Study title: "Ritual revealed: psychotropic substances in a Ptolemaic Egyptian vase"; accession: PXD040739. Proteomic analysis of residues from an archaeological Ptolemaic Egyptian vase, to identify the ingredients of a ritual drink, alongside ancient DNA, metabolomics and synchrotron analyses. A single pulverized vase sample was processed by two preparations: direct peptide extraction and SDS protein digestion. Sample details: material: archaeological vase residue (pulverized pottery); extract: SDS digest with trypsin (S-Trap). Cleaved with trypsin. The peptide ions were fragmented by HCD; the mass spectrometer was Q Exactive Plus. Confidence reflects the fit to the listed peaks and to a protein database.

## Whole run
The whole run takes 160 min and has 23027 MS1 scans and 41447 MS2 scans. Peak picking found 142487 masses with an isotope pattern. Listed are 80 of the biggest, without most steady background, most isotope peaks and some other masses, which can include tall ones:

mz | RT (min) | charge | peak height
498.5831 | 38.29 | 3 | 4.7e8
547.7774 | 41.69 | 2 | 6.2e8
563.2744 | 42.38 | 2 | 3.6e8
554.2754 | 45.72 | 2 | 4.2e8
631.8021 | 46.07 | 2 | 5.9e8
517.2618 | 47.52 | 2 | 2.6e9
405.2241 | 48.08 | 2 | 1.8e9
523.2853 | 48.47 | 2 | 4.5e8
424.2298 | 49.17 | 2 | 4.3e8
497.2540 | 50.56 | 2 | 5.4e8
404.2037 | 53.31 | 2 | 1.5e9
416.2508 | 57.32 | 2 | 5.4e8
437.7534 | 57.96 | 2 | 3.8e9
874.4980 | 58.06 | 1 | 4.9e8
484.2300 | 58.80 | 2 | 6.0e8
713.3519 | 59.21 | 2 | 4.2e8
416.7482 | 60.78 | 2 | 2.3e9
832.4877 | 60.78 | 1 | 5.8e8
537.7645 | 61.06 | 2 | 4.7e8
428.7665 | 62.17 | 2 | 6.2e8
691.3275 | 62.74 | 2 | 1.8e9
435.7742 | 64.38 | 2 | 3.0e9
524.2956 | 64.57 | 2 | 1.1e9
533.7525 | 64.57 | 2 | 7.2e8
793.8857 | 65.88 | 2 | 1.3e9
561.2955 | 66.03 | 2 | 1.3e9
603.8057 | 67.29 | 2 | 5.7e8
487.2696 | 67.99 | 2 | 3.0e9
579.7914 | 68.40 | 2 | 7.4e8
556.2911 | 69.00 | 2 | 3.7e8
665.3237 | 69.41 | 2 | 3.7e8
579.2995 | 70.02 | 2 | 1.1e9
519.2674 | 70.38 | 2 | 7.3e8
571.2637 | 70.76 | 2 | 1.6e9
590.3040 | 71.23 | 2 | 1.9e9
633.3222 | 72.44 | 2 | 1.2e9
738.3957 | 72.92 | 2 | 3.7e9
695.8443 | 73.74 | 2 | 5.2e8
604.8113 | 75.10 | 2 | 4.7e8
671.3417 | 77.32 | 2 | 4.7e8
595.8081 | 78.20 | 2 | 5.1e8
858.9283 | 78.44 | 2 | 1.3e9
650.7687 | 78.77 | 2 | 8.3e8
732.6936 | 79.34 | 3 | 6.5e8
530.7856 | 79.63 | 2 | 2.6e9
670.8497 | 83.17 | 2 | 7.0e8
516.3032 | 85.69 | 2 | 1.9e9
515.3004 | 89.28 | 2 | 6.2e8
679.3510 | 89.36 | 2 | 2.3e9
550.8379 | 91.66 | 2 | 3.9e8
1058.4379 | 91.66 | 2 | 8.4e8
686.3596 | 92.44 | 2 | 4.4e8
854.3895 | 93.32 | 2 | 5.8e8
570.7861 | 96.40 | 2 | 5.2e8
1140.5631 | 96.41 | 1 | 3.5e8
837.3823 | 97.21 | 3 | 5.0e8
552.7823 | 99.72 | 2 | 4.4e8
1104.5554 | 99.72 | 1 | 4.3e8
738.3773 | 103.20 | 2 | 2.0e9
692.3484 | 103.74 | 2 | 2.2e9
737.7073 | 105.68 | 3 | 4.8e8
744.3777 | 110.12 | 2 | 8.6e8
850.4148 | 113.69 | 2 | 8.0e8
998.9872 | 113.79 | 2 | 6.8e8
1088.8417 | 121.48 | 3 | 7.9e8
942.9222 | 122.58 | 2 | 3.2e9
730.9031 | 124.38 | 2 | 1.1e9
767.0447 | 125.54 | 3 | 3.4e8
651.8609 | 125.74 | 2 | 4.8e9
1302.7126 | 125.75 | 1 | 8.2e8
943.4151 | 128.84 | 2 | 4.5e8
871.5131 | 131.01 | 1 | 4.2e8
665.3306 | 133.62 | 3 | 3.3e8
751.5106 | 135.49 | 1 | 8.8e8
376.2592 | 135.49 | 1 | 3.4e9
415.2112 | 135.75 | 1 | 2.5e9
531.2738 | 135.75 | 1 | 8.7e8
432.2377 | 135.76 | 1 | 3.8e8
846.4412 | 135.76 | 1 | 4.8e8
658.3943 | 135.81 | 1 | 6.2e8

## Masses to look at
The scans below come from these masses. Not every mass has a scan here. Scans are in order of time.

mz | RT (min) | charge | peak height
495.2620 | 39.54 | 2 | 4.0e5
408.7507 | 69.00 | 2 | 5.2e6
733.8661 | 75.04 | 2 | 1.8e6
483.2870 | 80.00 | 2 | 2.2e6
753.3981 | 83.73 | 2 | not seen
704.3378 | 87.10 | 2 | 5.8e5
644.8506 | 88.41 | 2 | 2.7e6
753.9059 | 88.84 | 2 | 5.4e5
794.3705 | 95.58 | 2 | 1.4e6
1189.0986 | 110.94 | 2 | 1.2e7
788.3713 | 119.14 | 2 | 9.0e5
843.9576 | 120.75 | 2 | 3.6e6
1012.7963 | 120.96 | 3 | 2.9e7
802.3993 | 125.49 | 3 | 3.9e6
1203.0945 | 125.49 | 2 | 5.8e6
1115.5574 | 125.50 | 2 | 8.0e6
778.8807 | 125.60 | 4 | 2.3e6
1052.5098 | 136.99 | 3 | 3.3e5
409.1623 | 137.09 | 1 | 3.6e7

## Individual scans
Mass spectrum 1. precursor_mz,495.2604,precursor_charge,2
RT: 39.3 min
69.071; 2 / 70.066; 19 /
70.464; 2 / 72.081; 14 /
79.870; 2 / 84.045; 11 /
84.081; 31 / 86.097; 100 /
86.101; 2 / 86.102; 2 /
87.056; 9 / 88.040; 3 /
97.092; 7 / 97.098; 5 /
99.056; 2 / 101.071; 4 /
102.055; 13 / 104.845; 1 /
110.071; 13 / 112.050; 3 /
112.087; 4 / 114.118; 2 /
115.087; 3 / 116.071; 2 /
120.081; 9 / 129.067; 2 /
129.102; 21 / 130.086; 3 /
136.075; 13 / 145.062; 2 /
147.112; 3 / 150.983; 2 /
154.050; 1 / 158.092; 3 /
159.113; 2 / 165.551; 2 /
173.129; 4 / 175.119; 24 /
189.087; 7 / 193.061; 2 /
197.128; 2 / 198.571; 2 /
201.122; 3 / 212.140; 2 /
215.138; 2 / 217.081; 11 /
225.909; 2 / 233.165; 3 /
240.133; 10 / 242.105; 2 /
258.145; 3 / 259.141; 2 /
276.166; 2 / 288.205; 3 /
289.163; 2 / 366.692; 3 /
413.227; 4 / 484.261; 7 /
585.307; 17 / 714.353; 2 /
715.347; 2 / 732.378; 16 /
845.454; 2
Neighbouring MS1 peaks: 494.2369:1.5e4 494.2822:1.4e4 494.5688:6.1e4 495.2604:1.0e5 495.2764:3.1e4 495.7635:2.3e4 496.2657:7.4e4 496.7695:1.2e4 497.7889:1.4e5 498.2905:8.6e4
Assigned peaks:
y1: 175.119
y2: 276.166
y3: 413.227
y4: 484.261
y5: 585.307
y6: 732.378
y6²⁺: 366.692
y7: 845.454
b2: 145.062
b3: 258.145
b7: 714.353
y1-NH3: 158.092
y2-NH3: 259.141
y6-NH3: 715.347
b3-H2O: 240.133
int SI-CO: 173.129
int SI: 201.122
Imm-L/I: 86.097
Imm-H: 110.071
Imm-R-NH3: 112.087
Imm-F: 120.081
First choice: GSIFTAHTR [99%]

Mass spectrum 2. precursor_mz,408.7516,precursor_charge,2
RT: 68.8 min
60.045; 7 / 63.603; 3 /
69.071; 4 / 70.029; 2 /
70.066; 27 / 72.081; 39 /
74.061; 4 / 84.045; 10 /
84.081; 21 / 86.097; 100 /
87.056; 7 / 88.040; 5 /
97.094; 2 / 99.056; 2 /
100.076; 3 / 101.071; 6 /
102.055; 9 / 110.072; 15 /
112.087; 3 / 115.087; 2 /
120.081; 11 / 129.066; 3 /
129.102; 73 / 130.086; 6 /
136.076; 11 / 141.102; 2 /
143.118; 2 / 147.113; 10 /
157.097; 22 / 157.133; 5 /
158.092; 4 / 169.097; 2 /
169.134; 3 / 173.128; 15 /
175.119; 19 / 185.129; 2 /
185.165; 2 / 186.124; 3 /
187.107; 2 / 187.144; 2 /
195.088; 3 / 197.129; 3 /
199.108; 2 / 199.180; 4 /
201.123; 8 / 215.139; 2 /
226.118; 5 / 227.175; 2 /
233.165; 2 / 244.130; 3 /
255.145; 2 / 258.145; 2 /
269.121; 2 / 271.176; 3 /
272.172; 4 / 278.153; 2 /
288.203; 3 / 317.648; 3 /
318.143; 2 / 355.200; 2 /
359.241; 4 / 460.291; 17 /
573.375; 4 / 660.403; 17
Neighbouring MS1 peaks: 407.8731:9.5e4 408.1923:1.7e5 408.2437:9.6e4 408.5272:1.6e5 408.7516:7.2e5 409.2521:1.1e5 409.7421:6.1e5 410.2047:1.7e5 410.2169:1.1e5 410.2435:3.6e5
Assigned peaks:
y1: 175.119
y2: 288.203
y3: 359.241
y4: 460.291
y5: 573.375
y6: 660.403
b2: 157.097
b3: 244.130
y1-NH3: 158.092
y2-NH3: 271.176
b3-H2O: 226.118
a2: 129.102
int AL-CO: 157.133
int VS-H2O: 169.097
int SL-CO: 173.128
int AL: 185.129
int VS: 187.107
int LT-CO: 187.144
int LT-H2O: 197.129
int SL: 201.123
int LT: 215.139
Imm-S: 60.045
Imm-V: 72.081
Imm-T: 74.061
Imm-L/I: 86.097
Imm-R-NH3: 112.087
First choice: GVSLTALR [99%]

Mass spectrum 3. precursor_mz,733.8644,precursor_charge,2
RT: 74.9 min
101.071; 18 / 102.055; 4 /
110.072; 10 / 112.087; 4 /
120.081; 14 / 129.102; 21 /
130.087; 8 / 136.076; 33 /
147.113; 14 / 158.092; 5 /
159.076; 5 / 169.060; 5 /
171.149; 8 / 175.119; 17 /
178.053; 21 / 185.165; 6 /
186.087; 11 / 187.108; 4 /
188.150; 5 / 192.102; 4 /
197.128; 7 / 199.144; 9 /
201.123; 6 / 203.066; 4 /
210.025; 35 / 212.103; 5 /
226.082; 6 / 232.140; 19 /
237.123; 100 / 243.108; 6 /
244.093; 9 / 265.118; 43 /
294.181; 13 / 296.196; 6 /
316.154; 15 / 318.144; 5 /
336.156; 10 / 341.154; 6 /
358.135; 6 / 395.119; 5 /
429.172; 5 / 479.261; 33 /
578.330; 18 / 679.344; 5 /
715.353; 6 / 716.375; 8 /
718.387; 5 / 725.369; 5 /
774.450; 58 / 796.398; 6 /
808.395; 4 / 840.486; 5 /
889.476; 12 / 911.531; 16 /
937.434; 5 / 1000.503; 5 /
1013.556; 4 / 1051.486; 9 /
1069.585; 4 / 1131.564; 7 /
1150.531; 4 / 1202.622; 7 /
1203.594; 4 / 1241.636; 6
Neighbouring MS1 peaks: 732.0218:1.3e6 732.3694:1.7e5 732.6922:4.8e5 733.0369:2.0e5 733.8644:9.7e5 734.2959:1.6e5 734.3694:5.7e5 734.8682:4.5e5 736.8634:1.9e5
Assigned peaks:
y1: 147.113
y2: 294.181
y4: 479.261
y5: 578.330
y7: 774.450
y8: 889.476
y11: 1202.622
b2: 265.118
b3: 336.156
y1-H2O: 129.102
y1-NH3: 130.087
y9-NH3: 1000.503
b3-H2O: 318.144
a2: 237.123
int AN-CO: 158.092
int VV-CO: 171.149
int AN: 186.087
int PV: 197.128
int VV: 199.144
int NQ: 243.108
int QD: 244.093
int PVV: 296.196
int NQD: 358.135
int ANQD: 429.172
Imm-Q: 101.071
Imm-F: 120.081
Imm-Y: 136.076
First choice: TYANQDPVVGQFK [99%]

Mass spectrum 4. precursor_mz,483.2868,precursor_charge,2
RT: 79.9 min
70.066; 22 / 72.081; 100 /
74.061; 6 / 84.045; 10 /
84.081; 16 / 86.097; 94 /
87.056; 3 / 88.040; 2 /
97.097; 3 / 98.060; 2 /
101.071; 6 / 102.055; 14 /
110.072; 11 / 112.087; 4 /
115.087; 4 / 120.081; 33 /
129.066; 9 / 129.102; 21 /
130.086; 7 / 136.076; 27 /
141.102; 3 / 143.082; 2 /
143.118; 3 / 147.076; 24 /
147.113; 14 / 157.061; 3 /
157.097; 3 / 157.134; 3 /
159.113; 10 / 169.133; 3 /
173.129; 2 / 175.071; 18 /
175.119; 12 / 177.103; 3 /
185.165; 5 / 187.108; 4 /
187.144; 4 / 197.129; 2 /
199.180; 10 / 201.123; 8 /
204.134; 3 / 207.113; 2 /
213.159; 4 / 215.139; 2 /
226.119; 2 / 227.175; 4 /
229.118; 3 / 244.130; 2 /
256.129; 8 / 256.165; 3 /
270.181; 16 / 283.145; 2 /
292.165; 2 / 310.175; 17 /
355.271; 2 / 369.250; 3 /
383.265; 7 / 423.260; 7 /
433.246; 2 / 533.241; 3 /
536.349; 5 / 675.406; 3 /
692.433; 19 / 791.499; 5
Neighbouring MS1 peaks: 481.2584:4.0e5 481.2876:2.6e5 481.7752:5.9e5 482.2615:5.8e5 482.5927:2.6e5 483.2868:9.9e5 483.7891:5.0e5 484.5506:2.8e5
Assigned peaks:
y1: 147.113
y2: 310.175
y3: 423.260
y4: 536.349
y6: 692.433
y7: 791.499
b2: 175.071
y1-H2O: 129.102
y1-NH3: 130.086
y2-H2O: 292.165
y6-NH3: 675.406
b2-H2O: 157.061
b3-H2O: 256.129
a2: 147.076
int VG: 157.097
int SV-CO: 159.113
int VL-CO: 185.165
int SV: 187.108
int LL-CO: 199.180
int VL: 213.159
int SVG-H2O: 226.119
int LL: 227.175
int SVG: 244.130
int VGV: 256.165
int GVL: 270.181
int VGVL: 369.250
int GVLL: 383.265
Imm-V: 72.081
Imm-K-NH3: 84.081
Imm-L/I: 86.097
Imm-Y: 136.076
First choice: SSVGVLLYK [99%]

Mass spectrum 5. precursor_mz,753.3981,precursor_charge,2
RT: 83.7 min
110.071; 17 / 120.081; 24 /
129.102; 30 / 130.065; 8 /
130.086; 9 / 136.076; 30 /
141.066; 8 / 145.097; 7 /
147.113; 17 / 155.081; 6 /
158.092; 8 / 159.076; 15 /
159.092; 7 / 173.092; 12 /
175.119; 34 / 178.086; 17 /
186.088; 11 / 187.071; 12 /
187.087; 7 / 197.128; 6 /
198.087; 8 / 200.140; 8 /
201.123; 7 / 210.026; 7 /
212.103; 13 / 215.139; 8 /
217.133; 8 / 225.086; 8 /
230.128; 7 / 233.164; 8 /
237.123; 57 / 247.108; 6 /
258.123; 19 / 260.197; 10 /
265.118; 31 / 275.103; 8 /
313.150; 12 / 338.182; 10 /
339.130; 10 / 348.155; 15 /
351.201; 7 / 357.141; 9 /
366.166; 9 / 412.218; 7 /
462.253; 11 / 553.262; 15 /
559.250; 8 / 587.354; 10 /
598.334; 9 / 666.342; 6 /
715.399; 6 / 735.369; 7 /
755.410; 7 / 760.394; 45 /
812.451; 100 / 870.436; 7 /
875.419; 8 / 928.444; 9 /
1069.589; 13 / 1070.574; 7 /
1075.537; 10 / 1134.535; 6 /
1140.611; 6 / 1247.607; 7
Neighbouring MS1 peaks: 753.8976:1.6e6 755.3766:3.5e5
Assigned peaks:
y1: 147.113
y2: 260.197
y4: 462.253
y7: 715.399
y8: 812.451
y11: 1069.589
b2: 265.118
b3: 366.166
y1-H2O: 129.102
y1-NH3: 130.086
b2-H2O: 247.108
b3-H2O: 348.155
a2: 237.123
int VPGP: 351.201
int PGPVSD: 553.262
Imm-Y: 136.076
First choice: TYTAGTVPGPVSDLK [99%]

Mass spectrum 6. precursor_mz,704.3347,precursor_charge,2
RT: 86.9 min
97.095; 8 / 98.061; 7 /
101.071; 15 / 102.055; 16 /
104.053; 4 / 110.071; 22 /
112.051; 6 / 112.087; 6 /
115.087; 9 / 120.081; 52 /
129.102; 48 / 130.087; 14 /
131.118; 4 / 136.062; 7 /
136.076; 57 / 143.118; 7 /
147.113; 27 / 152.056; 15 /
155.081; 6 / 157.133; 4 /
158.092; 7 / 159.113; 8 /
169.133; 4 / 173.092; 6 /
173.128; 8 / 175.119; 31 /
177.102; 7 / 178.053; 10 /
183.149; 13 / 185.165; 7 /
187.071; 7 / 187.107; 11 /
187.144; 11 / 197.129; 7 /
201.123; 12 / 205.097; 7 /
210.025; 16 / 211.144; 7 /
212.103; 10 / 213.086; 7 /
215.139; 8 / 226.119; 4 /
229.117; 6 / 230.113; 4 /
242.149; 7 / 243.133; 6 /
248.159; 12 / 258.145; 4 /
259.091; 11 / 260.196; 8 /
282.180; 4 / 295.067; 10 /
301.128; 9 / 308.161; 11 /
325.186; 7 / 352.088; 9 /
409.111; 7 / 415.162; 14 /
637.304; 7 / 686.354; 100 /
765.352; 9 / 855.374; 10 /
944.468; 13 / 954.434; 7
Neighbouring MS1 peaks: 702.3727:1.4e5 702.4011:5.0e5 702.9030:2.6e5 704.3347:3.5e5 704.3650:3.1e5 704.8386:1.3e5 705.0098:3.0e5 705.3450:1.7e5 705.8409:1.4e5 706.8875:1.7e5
Assigned peaks:
y1: 147.113
y2: 248.159
y7: 855.374
y8: 954.434
b2: 212.103
b3: 325.186
y1-H2O: 129.102
y1-NH3: 130.087
b3-NH3: 308.161
Imm-E: 102.055
Imm-Y: 136.076
First choice: NPLEVYVDDDTK [99%]

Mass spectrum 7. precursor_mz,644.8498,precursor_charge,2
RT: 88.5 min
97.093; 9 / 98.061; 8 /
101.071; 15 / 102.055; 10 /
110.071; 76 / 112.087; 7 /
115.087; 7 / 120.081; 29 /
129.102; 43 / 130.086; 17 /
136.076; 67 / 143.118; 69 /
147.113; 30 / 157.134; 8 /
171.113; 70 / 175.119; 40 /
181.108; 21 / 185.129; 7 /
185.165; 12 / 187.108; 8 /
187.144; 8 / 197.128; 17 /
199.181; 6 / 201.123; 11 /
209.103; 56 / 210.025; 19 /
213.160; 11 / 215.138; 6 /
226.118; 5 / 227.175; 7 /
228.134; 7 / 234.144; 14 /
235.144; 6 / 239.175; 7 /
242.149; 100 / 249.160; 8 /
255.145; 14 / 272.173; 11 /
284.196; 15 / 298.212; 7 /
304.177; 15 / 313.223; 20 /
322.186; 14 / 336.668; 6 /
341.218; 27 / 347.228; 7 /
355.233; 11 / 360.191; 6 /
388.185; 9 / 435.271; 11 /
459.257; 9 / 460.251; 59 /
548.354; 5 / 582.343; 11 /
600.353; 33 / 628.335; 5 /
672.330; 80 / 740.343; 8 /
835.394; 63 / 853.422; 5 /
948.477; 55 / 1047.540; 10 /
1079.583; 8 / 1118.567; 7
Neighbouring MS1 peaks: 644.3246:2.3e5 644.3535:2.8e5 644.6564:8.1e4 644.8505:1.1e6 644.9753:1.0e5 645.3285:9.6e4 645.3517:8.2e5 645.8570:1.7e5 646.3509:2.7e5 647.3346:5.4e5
Assigned peaks:
y1: 175.119
y2: 272.173
y4: 460.251
y6: 672.330
y6²⁺: 336.668
y7: 835.394
y8: 948.477
y9: 1047.540
b2: 171.113
b3: 242.149
b4: 341.218
y2-NH3: 255.145
a2: 143.118
a4: 313.223
int IA-CO: 157.134
int IA: 185.129
int VL-CO: 185.165
int VL: 213.160
int IAV: 284.196
Imm-R-NH3: 112.087
Imm-Y: 136.076
First choice: GIAVLYPDTSPR [99%]

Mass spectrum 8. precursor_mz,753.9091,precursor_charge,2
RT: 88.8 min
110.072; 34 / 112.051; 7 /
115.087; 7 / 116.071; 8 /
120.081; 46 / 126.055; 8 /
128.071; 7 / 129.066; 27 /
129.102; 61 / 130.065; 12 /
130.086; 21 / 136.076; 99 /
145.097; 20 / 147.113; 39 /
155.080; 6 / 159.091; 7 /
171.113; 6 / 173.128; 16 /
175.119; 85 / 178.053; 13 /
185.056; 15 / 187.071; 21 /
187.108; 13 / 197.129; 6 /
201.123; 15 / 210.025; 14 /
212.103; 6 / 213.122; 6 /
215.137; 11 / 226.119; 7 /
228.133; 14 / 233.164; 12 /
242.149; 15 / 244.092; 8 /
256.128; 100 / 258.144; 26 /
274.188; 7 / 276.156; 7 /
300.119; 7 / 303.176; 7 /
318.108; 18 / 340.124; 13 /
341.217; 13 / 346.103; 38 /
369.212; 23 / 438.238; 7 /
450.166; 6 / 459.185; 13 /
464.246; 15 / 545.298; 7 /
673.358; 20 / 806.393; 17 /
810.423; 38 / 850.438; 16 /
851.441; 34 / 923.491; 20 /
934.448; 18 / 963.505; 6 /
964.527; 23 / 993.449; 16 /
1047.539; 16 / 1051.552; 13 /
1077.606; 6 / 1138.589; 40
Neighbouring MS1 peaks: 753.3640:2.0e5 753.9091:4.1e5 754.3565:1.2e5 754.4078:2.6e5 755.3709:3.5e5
Assigned peaks:
y1: 175.119
y2: 303.176
y4: 545.298
y5: 673.358
y6: 810.423
y7: 923.491
y8: 1051.552
y9: 1138.589
b1: 128.071
b2: 256.128
b3: 369.212
b4-H2O: 438.238
a2: 228.133
a3: 341.217
Imm-H: 110.072
First choice: (fo)-VQISQLHQEIQR [90%]

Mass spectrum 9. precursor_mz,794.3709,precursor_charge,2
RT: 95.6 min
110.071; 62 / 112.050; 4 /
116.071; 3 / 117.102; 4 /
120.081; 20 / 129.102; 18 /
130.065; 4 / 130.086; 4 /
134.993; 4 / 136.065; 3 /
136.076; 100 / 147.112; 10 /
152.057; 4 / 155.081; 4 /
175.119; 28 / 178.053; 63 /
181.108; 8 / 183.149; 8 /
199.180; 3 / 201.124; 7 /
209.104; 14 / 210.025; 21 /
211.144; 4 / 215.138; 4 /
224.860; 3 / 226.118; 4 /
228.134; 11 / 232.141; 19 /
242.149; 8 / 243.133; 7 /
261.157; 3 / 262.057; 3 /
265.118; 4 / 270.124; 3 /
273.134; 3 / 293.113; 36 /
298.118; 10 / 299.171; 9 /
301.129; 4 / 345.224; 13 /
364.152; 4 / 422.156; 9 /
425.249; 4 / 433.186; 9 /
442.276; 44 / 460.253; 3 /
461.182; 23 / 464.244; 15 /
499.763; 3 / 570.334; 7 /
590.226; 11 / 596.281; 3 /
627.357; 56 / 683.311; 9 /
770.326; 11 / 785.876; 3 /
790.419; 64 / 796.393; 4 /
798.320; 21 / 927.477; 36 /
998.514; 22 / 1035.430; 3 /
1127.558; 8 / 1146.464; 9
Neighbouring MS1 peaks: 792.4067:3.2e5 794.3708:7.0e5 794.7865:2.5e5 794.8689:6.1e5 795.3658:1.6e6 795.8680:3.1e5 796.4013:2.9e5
Assigned peaks:
y1: 175.119
y2: 232.141
y3: 345.224
y4: 442.276
y5: 570.334
y6: 627.357
y7: 790.419
y8: 927.477
y8²⁺: 464.244
y9: 998.514
y9²⁺: 499.763
y10: 1127.558
b2: 298.118
b3: 461.182
b4: 590.226
b6: 798.320
b9: 1146.464
y4-NH3: 425.249
a2: 270.124
a3: 433.186
a6: 770.326
int AH-CO: 181.108
int PI-CO: 183.149
int AH: 209.104
int PI: 211.144
int QP: 226.118
int YE-CO: 265.118
int HY-CO: 273.134
int YE: 293.113
int HY: 301.129
int YEA: 364.152
Imm-H: 110.071
Imm-Y: 136.076
First choice: (pyro)-QWYEAHYGQPIGR [99%]

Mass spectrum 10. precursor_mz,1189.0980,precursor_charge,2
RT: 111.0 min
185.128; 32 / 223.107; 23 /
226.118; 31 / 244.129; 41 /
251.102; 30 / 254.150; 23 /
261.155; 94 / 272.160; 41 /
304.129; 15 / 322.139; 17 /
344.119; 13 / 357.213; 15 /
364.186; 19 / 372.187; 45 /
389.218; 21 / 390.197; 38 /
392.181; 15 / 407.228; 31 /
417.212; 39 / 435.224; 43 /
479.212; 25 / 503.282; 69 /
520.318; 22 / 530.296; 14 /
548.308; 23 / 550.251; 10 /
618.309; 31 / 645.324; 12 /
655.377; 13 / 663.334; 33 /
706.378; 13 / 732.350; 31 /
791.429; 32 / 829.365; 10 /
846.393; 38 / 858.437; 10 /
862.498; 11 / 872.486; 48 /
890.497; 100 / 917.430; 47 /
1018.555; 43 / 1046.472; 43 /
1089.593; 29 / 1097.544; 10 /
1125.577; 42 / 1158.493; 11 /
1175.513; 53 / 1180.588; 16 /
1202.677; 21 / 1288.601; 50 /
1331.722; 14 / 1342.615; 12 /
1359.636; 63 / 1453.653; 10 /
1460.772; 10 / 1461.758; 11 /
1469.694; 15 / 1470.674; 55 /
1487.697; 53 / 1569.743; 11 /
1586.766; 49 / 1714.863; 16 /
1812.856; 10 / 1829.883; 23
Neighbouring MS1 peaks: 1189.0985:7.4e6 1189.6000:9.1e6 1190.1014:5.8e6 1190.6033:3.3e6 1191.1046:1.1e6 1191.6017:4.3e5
Assigned peaks:
y2: 261.155
y3: 390.197
y4: 503.282
y5: 618.309
y6: 732.350
y7: 846.393
y8: 917.430
y9: 1046.472
y10: 1175.513
y11: 1288.601
y12: 1359.636
y13: 1487.697
y14: 1586.766
y15: 1714.863
y16: 1829.883
b2: 185.128
b3: 272.160
b4: 435.224
b5: 548.308
b6: 663.334
b7: 791.429
b8: 890.497
b9: 1018.555
b10: 1089.593
b11: 1202.677
b12: 1331.722
b13: 1460.772
y2-NH3: 244.129
y3-H2O: 372.187
y7-NH3: 829.365
y10-NH3: 1158.493
y12-NH3: 1342.615
y13-H2O: 1469.694
y13-NH3: 1470.674
y14-NH3: 1569.743
y16-NH3: 1812.856
b3-H2O: 254.150
b4-H2O: 417.212
b5-H2O: 530.296
b6-H2O: 645.324
b8-H2O: 872.486
a4: 407.228
a8: 862.498
precursor-NH3²⁺: 1180.588
int SY-CO: 223.107
int SY: 251.102
int ASY-H2O: 304.129
int ASY: 322.139
int NND: 344.119
int LDK: 357.213
int SYL: 364.186
int YLD: 392.181
int SYLD: 479.212
First choice: LASYLDKVQALEEANNDLENK [99%]

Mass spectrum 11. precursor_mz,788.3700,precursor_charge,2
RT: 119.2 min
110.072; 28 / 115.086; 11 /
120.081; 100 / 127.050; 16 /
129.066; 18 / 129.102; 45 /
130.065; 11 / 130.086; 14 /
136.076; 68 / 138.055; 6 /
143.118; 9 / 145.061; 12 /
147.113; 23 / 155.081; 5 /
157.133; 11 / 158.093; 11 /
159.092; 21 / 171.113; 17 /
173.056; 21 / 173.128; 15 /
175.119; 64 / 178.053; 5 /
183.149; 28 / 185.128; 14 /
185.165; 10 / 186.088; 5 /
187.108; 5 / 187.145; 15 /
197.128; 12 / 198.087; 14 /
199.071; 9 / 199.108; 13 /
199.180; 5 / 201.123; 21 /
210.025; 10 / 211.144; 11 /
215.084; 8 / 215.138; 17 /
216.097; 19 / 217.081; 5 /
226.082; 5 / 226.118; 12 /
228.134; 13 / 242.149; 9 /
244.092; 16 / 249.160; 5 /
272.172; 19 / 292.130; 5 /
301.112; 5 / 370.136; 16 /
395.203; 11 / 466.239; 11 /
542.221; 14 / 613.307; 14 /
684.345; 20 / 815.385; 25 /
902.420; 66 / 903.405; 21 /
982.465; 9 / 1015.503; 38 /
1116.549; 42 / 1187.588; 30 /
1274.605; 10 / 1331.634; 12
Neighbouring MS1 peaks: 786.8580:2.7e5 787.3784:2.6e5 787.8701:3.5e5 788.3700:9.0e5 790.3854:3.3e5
Assigned peaks:
y1: 175.119
y7: 815.385
y8: 902.420
y9: 1015.503
y10: 1116.549
y11: 1187.588
y12: 1274.605
y13: 1331.634
b2: 173.056
b3: 244.092
b4: 301.112
y1-NH3: 158.093
b3-H2O: 226.082
b5-H2O: 370.136
b7-H2O: 542.221
a2: 145.061
a3: 216.097
int GA: 129.066
int LS-CO: 173.128
int GAG: 186.088
int TL-CO: 187.145
int TL-H2O: 197.128
int LS: 201.123
int TL: 215.138
Imm-F: 120.081
First choice: DGAGSATLSM(ox)AFAGFR picked at isotope +1 [99%]

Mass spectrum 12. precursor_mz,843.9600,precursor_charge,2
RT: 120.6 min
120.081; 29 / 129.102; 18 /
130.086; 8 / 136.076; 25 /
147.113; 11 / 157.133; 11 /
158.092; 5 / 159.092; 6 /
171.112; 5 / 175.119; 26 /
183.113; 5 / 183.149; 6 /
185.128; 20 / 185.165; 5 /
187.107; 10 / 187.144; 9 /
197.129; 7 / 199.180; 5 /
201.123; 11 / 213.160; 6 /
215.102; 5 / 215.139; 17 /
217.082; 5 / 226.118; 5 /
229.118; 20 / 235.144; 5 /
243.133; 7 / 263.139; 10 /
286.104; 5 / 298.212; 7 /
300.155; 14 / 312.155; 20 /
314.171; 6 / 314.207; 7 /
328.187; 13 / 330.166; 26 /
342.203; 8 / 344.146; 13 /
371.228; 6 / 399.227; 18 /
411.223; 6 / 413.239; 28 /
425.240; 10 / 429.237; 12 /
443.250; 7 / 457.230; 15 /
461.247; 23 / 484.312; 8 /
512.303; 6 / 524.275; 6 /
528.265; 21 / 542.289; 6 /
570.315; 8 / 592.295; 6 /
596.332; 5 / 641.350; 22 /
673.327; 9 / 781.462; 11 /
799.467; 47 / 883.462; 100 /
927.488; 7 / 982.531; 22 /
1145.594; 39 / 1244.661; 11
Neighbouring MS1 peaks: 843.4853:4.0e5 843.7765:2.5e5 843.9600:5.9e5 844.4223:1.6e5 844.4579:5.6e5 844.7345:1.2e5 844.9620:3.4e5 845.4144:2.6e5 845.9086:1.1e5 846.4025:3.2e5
Assigned peaks:
y1: 175.119
y4: 461.247
y6: 673.327
y8: 883.462
y9: 982.531
y10: 1145.594
y11: 1244.661
b2: 229.118
b3: 330.166
b4: 443.250
y1-NH3: 158.092
b3-H2O: 312.155
b4-H2O: 425.240
a2: 201.123
int LV-CO: 185.165
int TL-CO: 187.144
int VP: 197.129
int LV: 213.160
int TL: 215.139
int DT: 217.082
int VY-CO: 235.144
int VY: 263.139
int TLV: 314.207
int DTLV: 429.237
Imm-Y: 136.076
First choice: LDTLVYVPLPDQASR [99%]

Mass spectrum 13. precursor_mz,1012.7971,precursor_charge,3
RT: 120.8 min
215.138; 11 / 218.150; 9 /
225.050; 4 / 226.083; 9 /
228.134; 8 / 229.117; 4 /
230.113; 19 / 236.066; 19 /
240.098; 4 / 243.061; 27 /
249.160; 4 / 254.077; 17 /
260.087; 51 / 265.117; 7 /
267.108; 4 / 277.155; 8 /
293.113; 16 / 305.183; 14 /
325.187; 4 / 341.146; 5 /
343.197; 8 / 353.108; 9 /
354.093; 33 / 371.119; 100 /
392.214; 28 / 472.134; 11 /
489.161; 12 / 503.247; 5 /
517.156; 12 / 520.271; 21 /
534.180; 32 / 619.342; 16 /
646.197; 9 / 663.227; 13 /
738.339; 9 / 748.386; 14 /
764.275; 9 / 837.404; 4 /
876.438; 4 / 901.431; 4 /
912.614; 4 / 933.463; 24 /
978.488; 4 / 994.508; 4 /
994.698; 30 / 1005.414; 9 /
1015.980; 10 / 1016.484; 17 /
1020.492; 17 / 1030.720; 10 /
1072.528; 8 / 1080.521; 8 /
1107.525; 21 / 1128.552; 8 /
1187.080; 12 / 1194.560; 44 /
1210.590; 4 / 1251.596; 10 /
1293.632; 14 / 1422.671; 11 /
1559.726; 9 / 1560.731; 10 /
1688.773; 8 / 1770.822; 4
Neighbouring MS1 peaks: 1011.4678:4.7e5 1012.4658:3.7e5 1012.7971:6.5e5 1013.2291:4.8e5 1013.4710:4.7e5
Assigned peaks:
y2: 218.150
y3: 305.183
y4: 392.214
y5: 520.271
y6: 619.342
y7: 748.386
y8: 876.438
y9: 933.463
y10: 1020.492
y11: 1107.525
y12: 1194.560
y13: 1293.632
y14: 1422.671
y15: 1559.726
y16: 1688.773
y17²⁺: 901.431
y19²⁺: 1015.980
y20²⁺: 1072.528
y22²⁺: 1187.080
y23²⁺: 1251.596
y5-NH3: 503.247
b2-H2O: 226.083
int TQI-H2O: 325.187
int TQI: 343.197
y19²⁺ iso1: 1016.484
y15 iso1: 1560.731
First choice: ENQYETQITQIEHEVSSSGQEVQSSAK [90%]

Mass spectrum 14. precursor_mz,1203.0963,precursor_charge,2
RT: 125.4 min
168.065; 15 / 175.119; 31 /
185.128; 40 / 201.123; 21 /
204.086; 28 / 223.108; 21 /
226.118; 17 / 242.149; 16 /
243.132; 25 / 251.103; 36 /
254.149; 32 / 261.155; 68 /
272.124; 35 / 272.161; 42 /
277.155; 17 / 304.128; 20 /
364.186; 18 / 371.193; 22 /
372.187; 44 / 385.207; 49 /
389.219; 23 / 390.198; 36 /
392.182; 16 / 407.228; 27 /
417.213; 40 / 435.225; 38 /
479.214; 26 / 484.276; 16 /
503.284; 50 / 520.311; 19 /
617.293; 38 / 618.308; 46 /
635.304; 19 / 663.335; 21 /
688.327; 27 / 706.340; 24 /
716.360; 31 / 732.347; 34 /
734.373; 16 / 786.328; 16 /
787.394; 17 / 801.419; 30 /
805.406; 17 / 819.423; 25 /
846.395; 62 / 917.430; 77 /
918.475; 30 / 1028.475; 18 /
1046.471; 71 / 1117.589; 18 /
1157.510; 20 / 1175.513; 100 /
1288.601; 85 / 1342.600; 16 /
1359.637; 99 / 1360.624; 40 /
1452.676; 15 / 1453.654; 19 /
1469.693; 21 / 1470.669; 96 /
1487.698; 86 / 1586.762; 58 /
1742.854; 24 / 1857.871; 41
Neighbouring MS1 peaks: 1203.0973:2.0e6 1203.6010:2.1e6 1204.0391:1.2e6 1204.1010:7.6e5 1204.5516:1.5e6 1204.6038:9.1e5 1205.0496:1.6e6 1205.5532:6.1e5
Against scan 10, this peptide measures about 28.00 Da heavier. Shared peaks include that scan's y7, y8, y9, y10, y11, y12, y13 and y14. Moved by the same mass: scan 10's b7 to 819.423, b10 to 1117.589, y15 to 1742.854, y16 to 1857.871.
Assigned peaks:
y2: 261.155
y3: 390.198
y4: 503.284
y5: 618.308
y6: 732.347
y7: 846.395
y8: 917.430
y9: 1046.471
y10: 1175.513
y11: 1288.601
y12: 1359.637
y13: 1487.698
y14: 1586.762
y15: 1742.854
y16: 1857.871
b2: 185.128
b3: 272.161
b4: 435.225
b6: 663.335
b7: 819.423
b10: 1117.589
y3-H2O: 372.187
y10-H2O: 1157.510
y12-NH3: 1342.600
y13-H2O: 1469.693
y13-NH3: 1470.669
b3-H2O: 254.149
b4-H2O: 417.213
b7-H2O: 801.419
a4: 407.228
int SY-CO: 223.108
int LE: 243.132
int SY: 251.103
int DK(fo): 272.124
int YL: 277.155
int SYL: 364.186
int DK(fo)V: 371.193
int LDK(fo): 385.207
int YLD: 392.182
int SYLD: 479.214
int LDK(fo)V: 484.276
First choice: LASYLDK(fo)VQALEEANNDLENK [90%]

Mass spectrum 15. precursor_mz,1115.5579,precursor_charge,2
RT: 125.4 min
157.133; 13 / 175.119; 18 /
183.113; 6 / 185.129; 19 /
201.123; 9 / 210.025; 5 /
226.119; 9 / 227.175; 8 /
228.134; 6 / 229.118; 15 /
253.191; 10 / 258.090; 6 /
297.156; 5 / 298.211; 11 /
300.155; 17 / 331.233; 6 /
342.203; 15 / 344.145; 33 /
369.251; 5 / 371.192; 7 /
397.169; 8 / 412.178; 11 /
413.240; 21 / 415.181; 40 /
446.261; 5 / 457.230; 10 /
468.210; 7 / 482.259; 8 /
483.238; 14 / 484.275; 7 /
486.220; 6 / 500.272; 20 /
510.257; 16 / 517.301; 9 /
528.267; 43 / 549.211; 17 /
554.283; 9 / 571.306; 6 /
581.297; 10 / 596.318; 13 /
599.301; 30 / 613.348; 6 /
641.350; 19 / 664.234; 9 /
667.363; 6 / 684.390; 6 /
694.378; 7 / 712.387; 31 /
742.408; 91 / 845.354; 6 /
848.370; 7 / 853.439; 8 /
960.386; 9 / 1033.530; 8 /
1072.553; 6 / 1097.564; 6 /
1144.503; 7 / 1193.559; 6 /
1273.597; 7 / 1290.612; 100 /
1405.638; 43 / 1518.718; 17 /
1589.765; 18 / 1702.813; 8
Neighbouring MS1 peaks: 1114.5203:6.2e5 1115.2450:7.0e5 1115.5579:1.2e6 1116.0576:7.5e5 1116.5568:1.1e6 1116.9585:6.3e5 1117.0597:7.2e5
Assigned peaks:
y13: 1589.765
y14: 1702.813
b2: 229.118
b3: 342.203
b10: 1193.559
b11: 1290.612
a2: 201.123
First choice: IDIPSLMYMEPNVRYSATK picked at isotope +2 [40%]; or another sequence or form [60%]

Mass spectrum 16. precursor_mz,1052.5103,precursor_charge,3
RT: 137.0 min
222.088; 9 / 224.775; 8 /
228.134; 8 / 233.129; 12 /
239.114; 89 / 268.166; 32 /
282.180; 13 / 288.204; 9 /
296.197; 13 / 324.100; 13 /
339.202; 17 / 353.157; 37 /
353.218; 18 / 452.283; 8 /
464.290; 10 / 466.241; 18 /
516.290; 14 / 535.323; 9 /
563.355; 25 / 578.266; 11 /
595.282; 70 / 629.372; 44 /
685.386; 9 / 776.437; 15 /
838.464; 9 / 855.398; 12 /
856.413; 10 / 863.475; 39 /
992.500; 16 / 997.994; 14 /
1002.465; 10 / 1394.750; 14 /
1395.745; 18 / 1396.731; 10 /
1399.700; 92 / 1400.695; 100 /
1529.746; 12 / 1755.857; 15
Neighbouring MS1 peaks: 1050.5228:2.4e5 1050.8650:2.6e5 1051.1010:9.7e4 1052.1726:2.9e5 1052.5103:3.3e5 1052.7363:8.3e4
Assigned peaks:
y25²⁺: 1400.695
b2: 239.114
b3: 353.157
First choice: THNSALEYNIFEGM(ox)EC(cam)RGSPLVVISQGK picked at isotope +3 [35%]; or another sequence or form [65%]

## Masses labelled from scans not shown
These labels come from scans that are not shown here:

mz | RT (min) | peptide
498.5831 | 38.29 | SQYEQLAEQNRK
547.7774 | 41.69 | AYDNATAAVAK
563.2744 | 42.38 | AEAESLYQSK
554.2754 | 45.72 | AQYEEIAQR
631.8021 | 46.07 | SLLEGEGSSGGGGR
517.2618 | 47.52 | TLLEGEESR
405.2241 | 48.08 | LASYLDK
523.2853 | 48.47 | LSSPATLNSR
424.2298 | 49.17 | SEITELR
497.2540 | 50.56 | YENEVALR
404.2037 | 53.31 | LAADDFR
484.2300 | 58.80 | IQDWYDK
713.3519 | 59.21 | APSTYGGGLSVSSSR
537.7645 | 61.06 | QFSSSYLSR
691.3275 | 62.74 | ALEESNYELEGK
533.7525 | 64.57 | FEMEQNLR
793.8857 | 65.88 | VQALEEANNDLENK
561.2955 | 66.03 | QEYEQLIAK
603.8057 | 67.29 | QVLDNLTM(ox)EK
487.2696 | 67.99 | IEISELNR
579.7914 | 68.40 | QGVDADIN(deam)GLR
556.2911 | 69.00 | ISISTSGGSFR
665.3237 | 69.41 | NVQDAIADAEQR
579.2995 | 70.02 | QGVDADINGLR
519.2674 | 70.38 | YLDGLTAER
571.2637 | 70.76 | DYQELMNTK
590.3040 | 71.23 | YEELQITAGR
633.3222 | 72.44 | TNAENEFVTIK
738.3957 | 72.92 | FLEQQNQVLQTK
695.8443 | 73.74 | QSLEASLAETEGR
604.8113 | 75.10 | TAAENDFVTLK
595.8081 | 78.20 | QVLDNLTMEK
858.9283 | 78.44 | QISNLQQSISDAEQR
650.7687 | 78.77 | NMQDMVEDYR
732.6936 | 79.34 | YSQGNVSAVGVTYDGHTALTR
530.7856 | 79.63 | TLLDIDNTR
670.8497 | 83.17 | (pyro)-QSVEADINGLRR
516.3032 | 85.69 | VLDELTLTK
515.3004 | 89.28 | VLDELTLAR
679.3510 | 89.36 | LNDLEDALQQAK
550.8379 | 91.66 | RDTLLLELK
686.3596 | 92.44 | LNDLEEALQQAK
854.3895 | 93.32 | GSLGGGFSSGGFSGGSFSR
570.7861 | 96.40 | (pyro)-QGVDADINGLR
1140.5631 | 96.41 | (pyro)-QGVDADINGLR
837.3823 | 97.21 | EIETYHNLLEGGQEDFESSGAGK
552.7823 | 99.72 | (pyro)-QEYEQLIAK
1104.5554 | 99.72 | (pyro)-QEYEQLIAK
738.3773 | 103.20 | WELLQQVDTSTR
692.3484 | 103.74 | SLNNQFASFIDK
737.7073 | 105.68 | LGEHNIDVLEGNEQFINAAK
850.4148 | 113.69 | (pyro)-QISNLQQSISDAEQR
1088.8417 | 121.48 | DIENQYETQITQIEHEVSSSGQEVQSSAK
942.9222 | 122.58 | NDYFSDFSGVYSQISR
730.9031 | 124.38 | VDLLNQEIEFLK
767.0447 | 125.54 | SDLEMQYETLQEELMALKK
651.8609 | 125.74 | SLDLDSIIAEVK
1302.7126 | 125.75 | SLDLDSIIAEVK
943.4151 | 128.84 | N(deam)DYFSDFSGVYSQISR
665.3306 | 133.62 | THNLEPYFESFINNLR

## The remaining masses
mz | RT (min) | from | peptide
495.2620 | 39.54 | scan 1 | GSIFTAHTR
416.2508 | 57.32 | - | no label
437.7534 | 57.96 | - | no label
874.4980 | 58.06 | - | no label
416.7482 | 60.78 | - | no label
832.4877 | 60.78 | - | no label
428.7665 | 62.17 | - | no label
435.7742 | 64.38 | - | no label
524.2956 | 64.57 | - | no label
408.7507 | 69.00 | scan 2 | GVSLTALR
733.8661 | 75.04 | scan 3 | TYANQDPVVGQFK
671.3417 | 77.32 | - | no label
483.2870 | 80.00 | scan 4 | SSVGVLLYK
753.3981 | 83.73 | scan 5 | TYTAGTVPGPVSDLK
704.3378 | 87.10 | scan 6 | NPLEVYVDDDTK
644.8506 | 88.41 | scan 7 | GIAVLYPDTSPR
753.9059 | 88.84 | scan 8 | (fo)-VQISQLHQEIQR
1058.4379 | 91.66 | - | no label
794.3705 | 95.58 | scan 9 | (pyro)-QWYEAHYGQPIGR
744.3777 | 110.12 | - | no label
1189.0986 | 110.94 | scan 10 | LASYLDKVQALEEANNDLENK
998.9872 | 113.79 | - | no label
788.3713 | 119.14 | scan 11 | DGAGSATLSM(ox)AFAGFR picked at isotope +1
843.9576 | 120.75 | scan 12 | LDTLVYVPLPDQASR
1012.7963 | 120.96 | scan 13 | ENQYETQITQIEHEVSSSGQEVQSSAK
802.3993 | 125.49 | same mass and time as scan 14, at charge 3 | LASYLDK(fo)VQALEEANNDLENK
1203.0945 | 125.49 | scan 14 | LASYLDK(fo)VQALEEANNDLENK
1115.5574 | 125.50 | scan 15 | IDIPSLMYMEPNVRYSATK picked at isotope +2 (only a guess)
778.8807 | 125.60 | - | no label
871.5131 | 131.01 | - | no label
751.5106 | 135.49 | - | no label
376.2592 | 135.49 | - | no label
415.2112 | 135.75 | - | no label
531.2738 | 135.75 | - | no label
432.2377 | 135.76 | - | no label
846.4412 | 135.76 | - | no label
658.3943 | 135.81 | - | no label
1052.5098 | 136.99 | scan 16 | THNSALEYNIFEGM(ox)EC(cam)RGSPLVVISQGK picked at isotope +3 (only a guess)
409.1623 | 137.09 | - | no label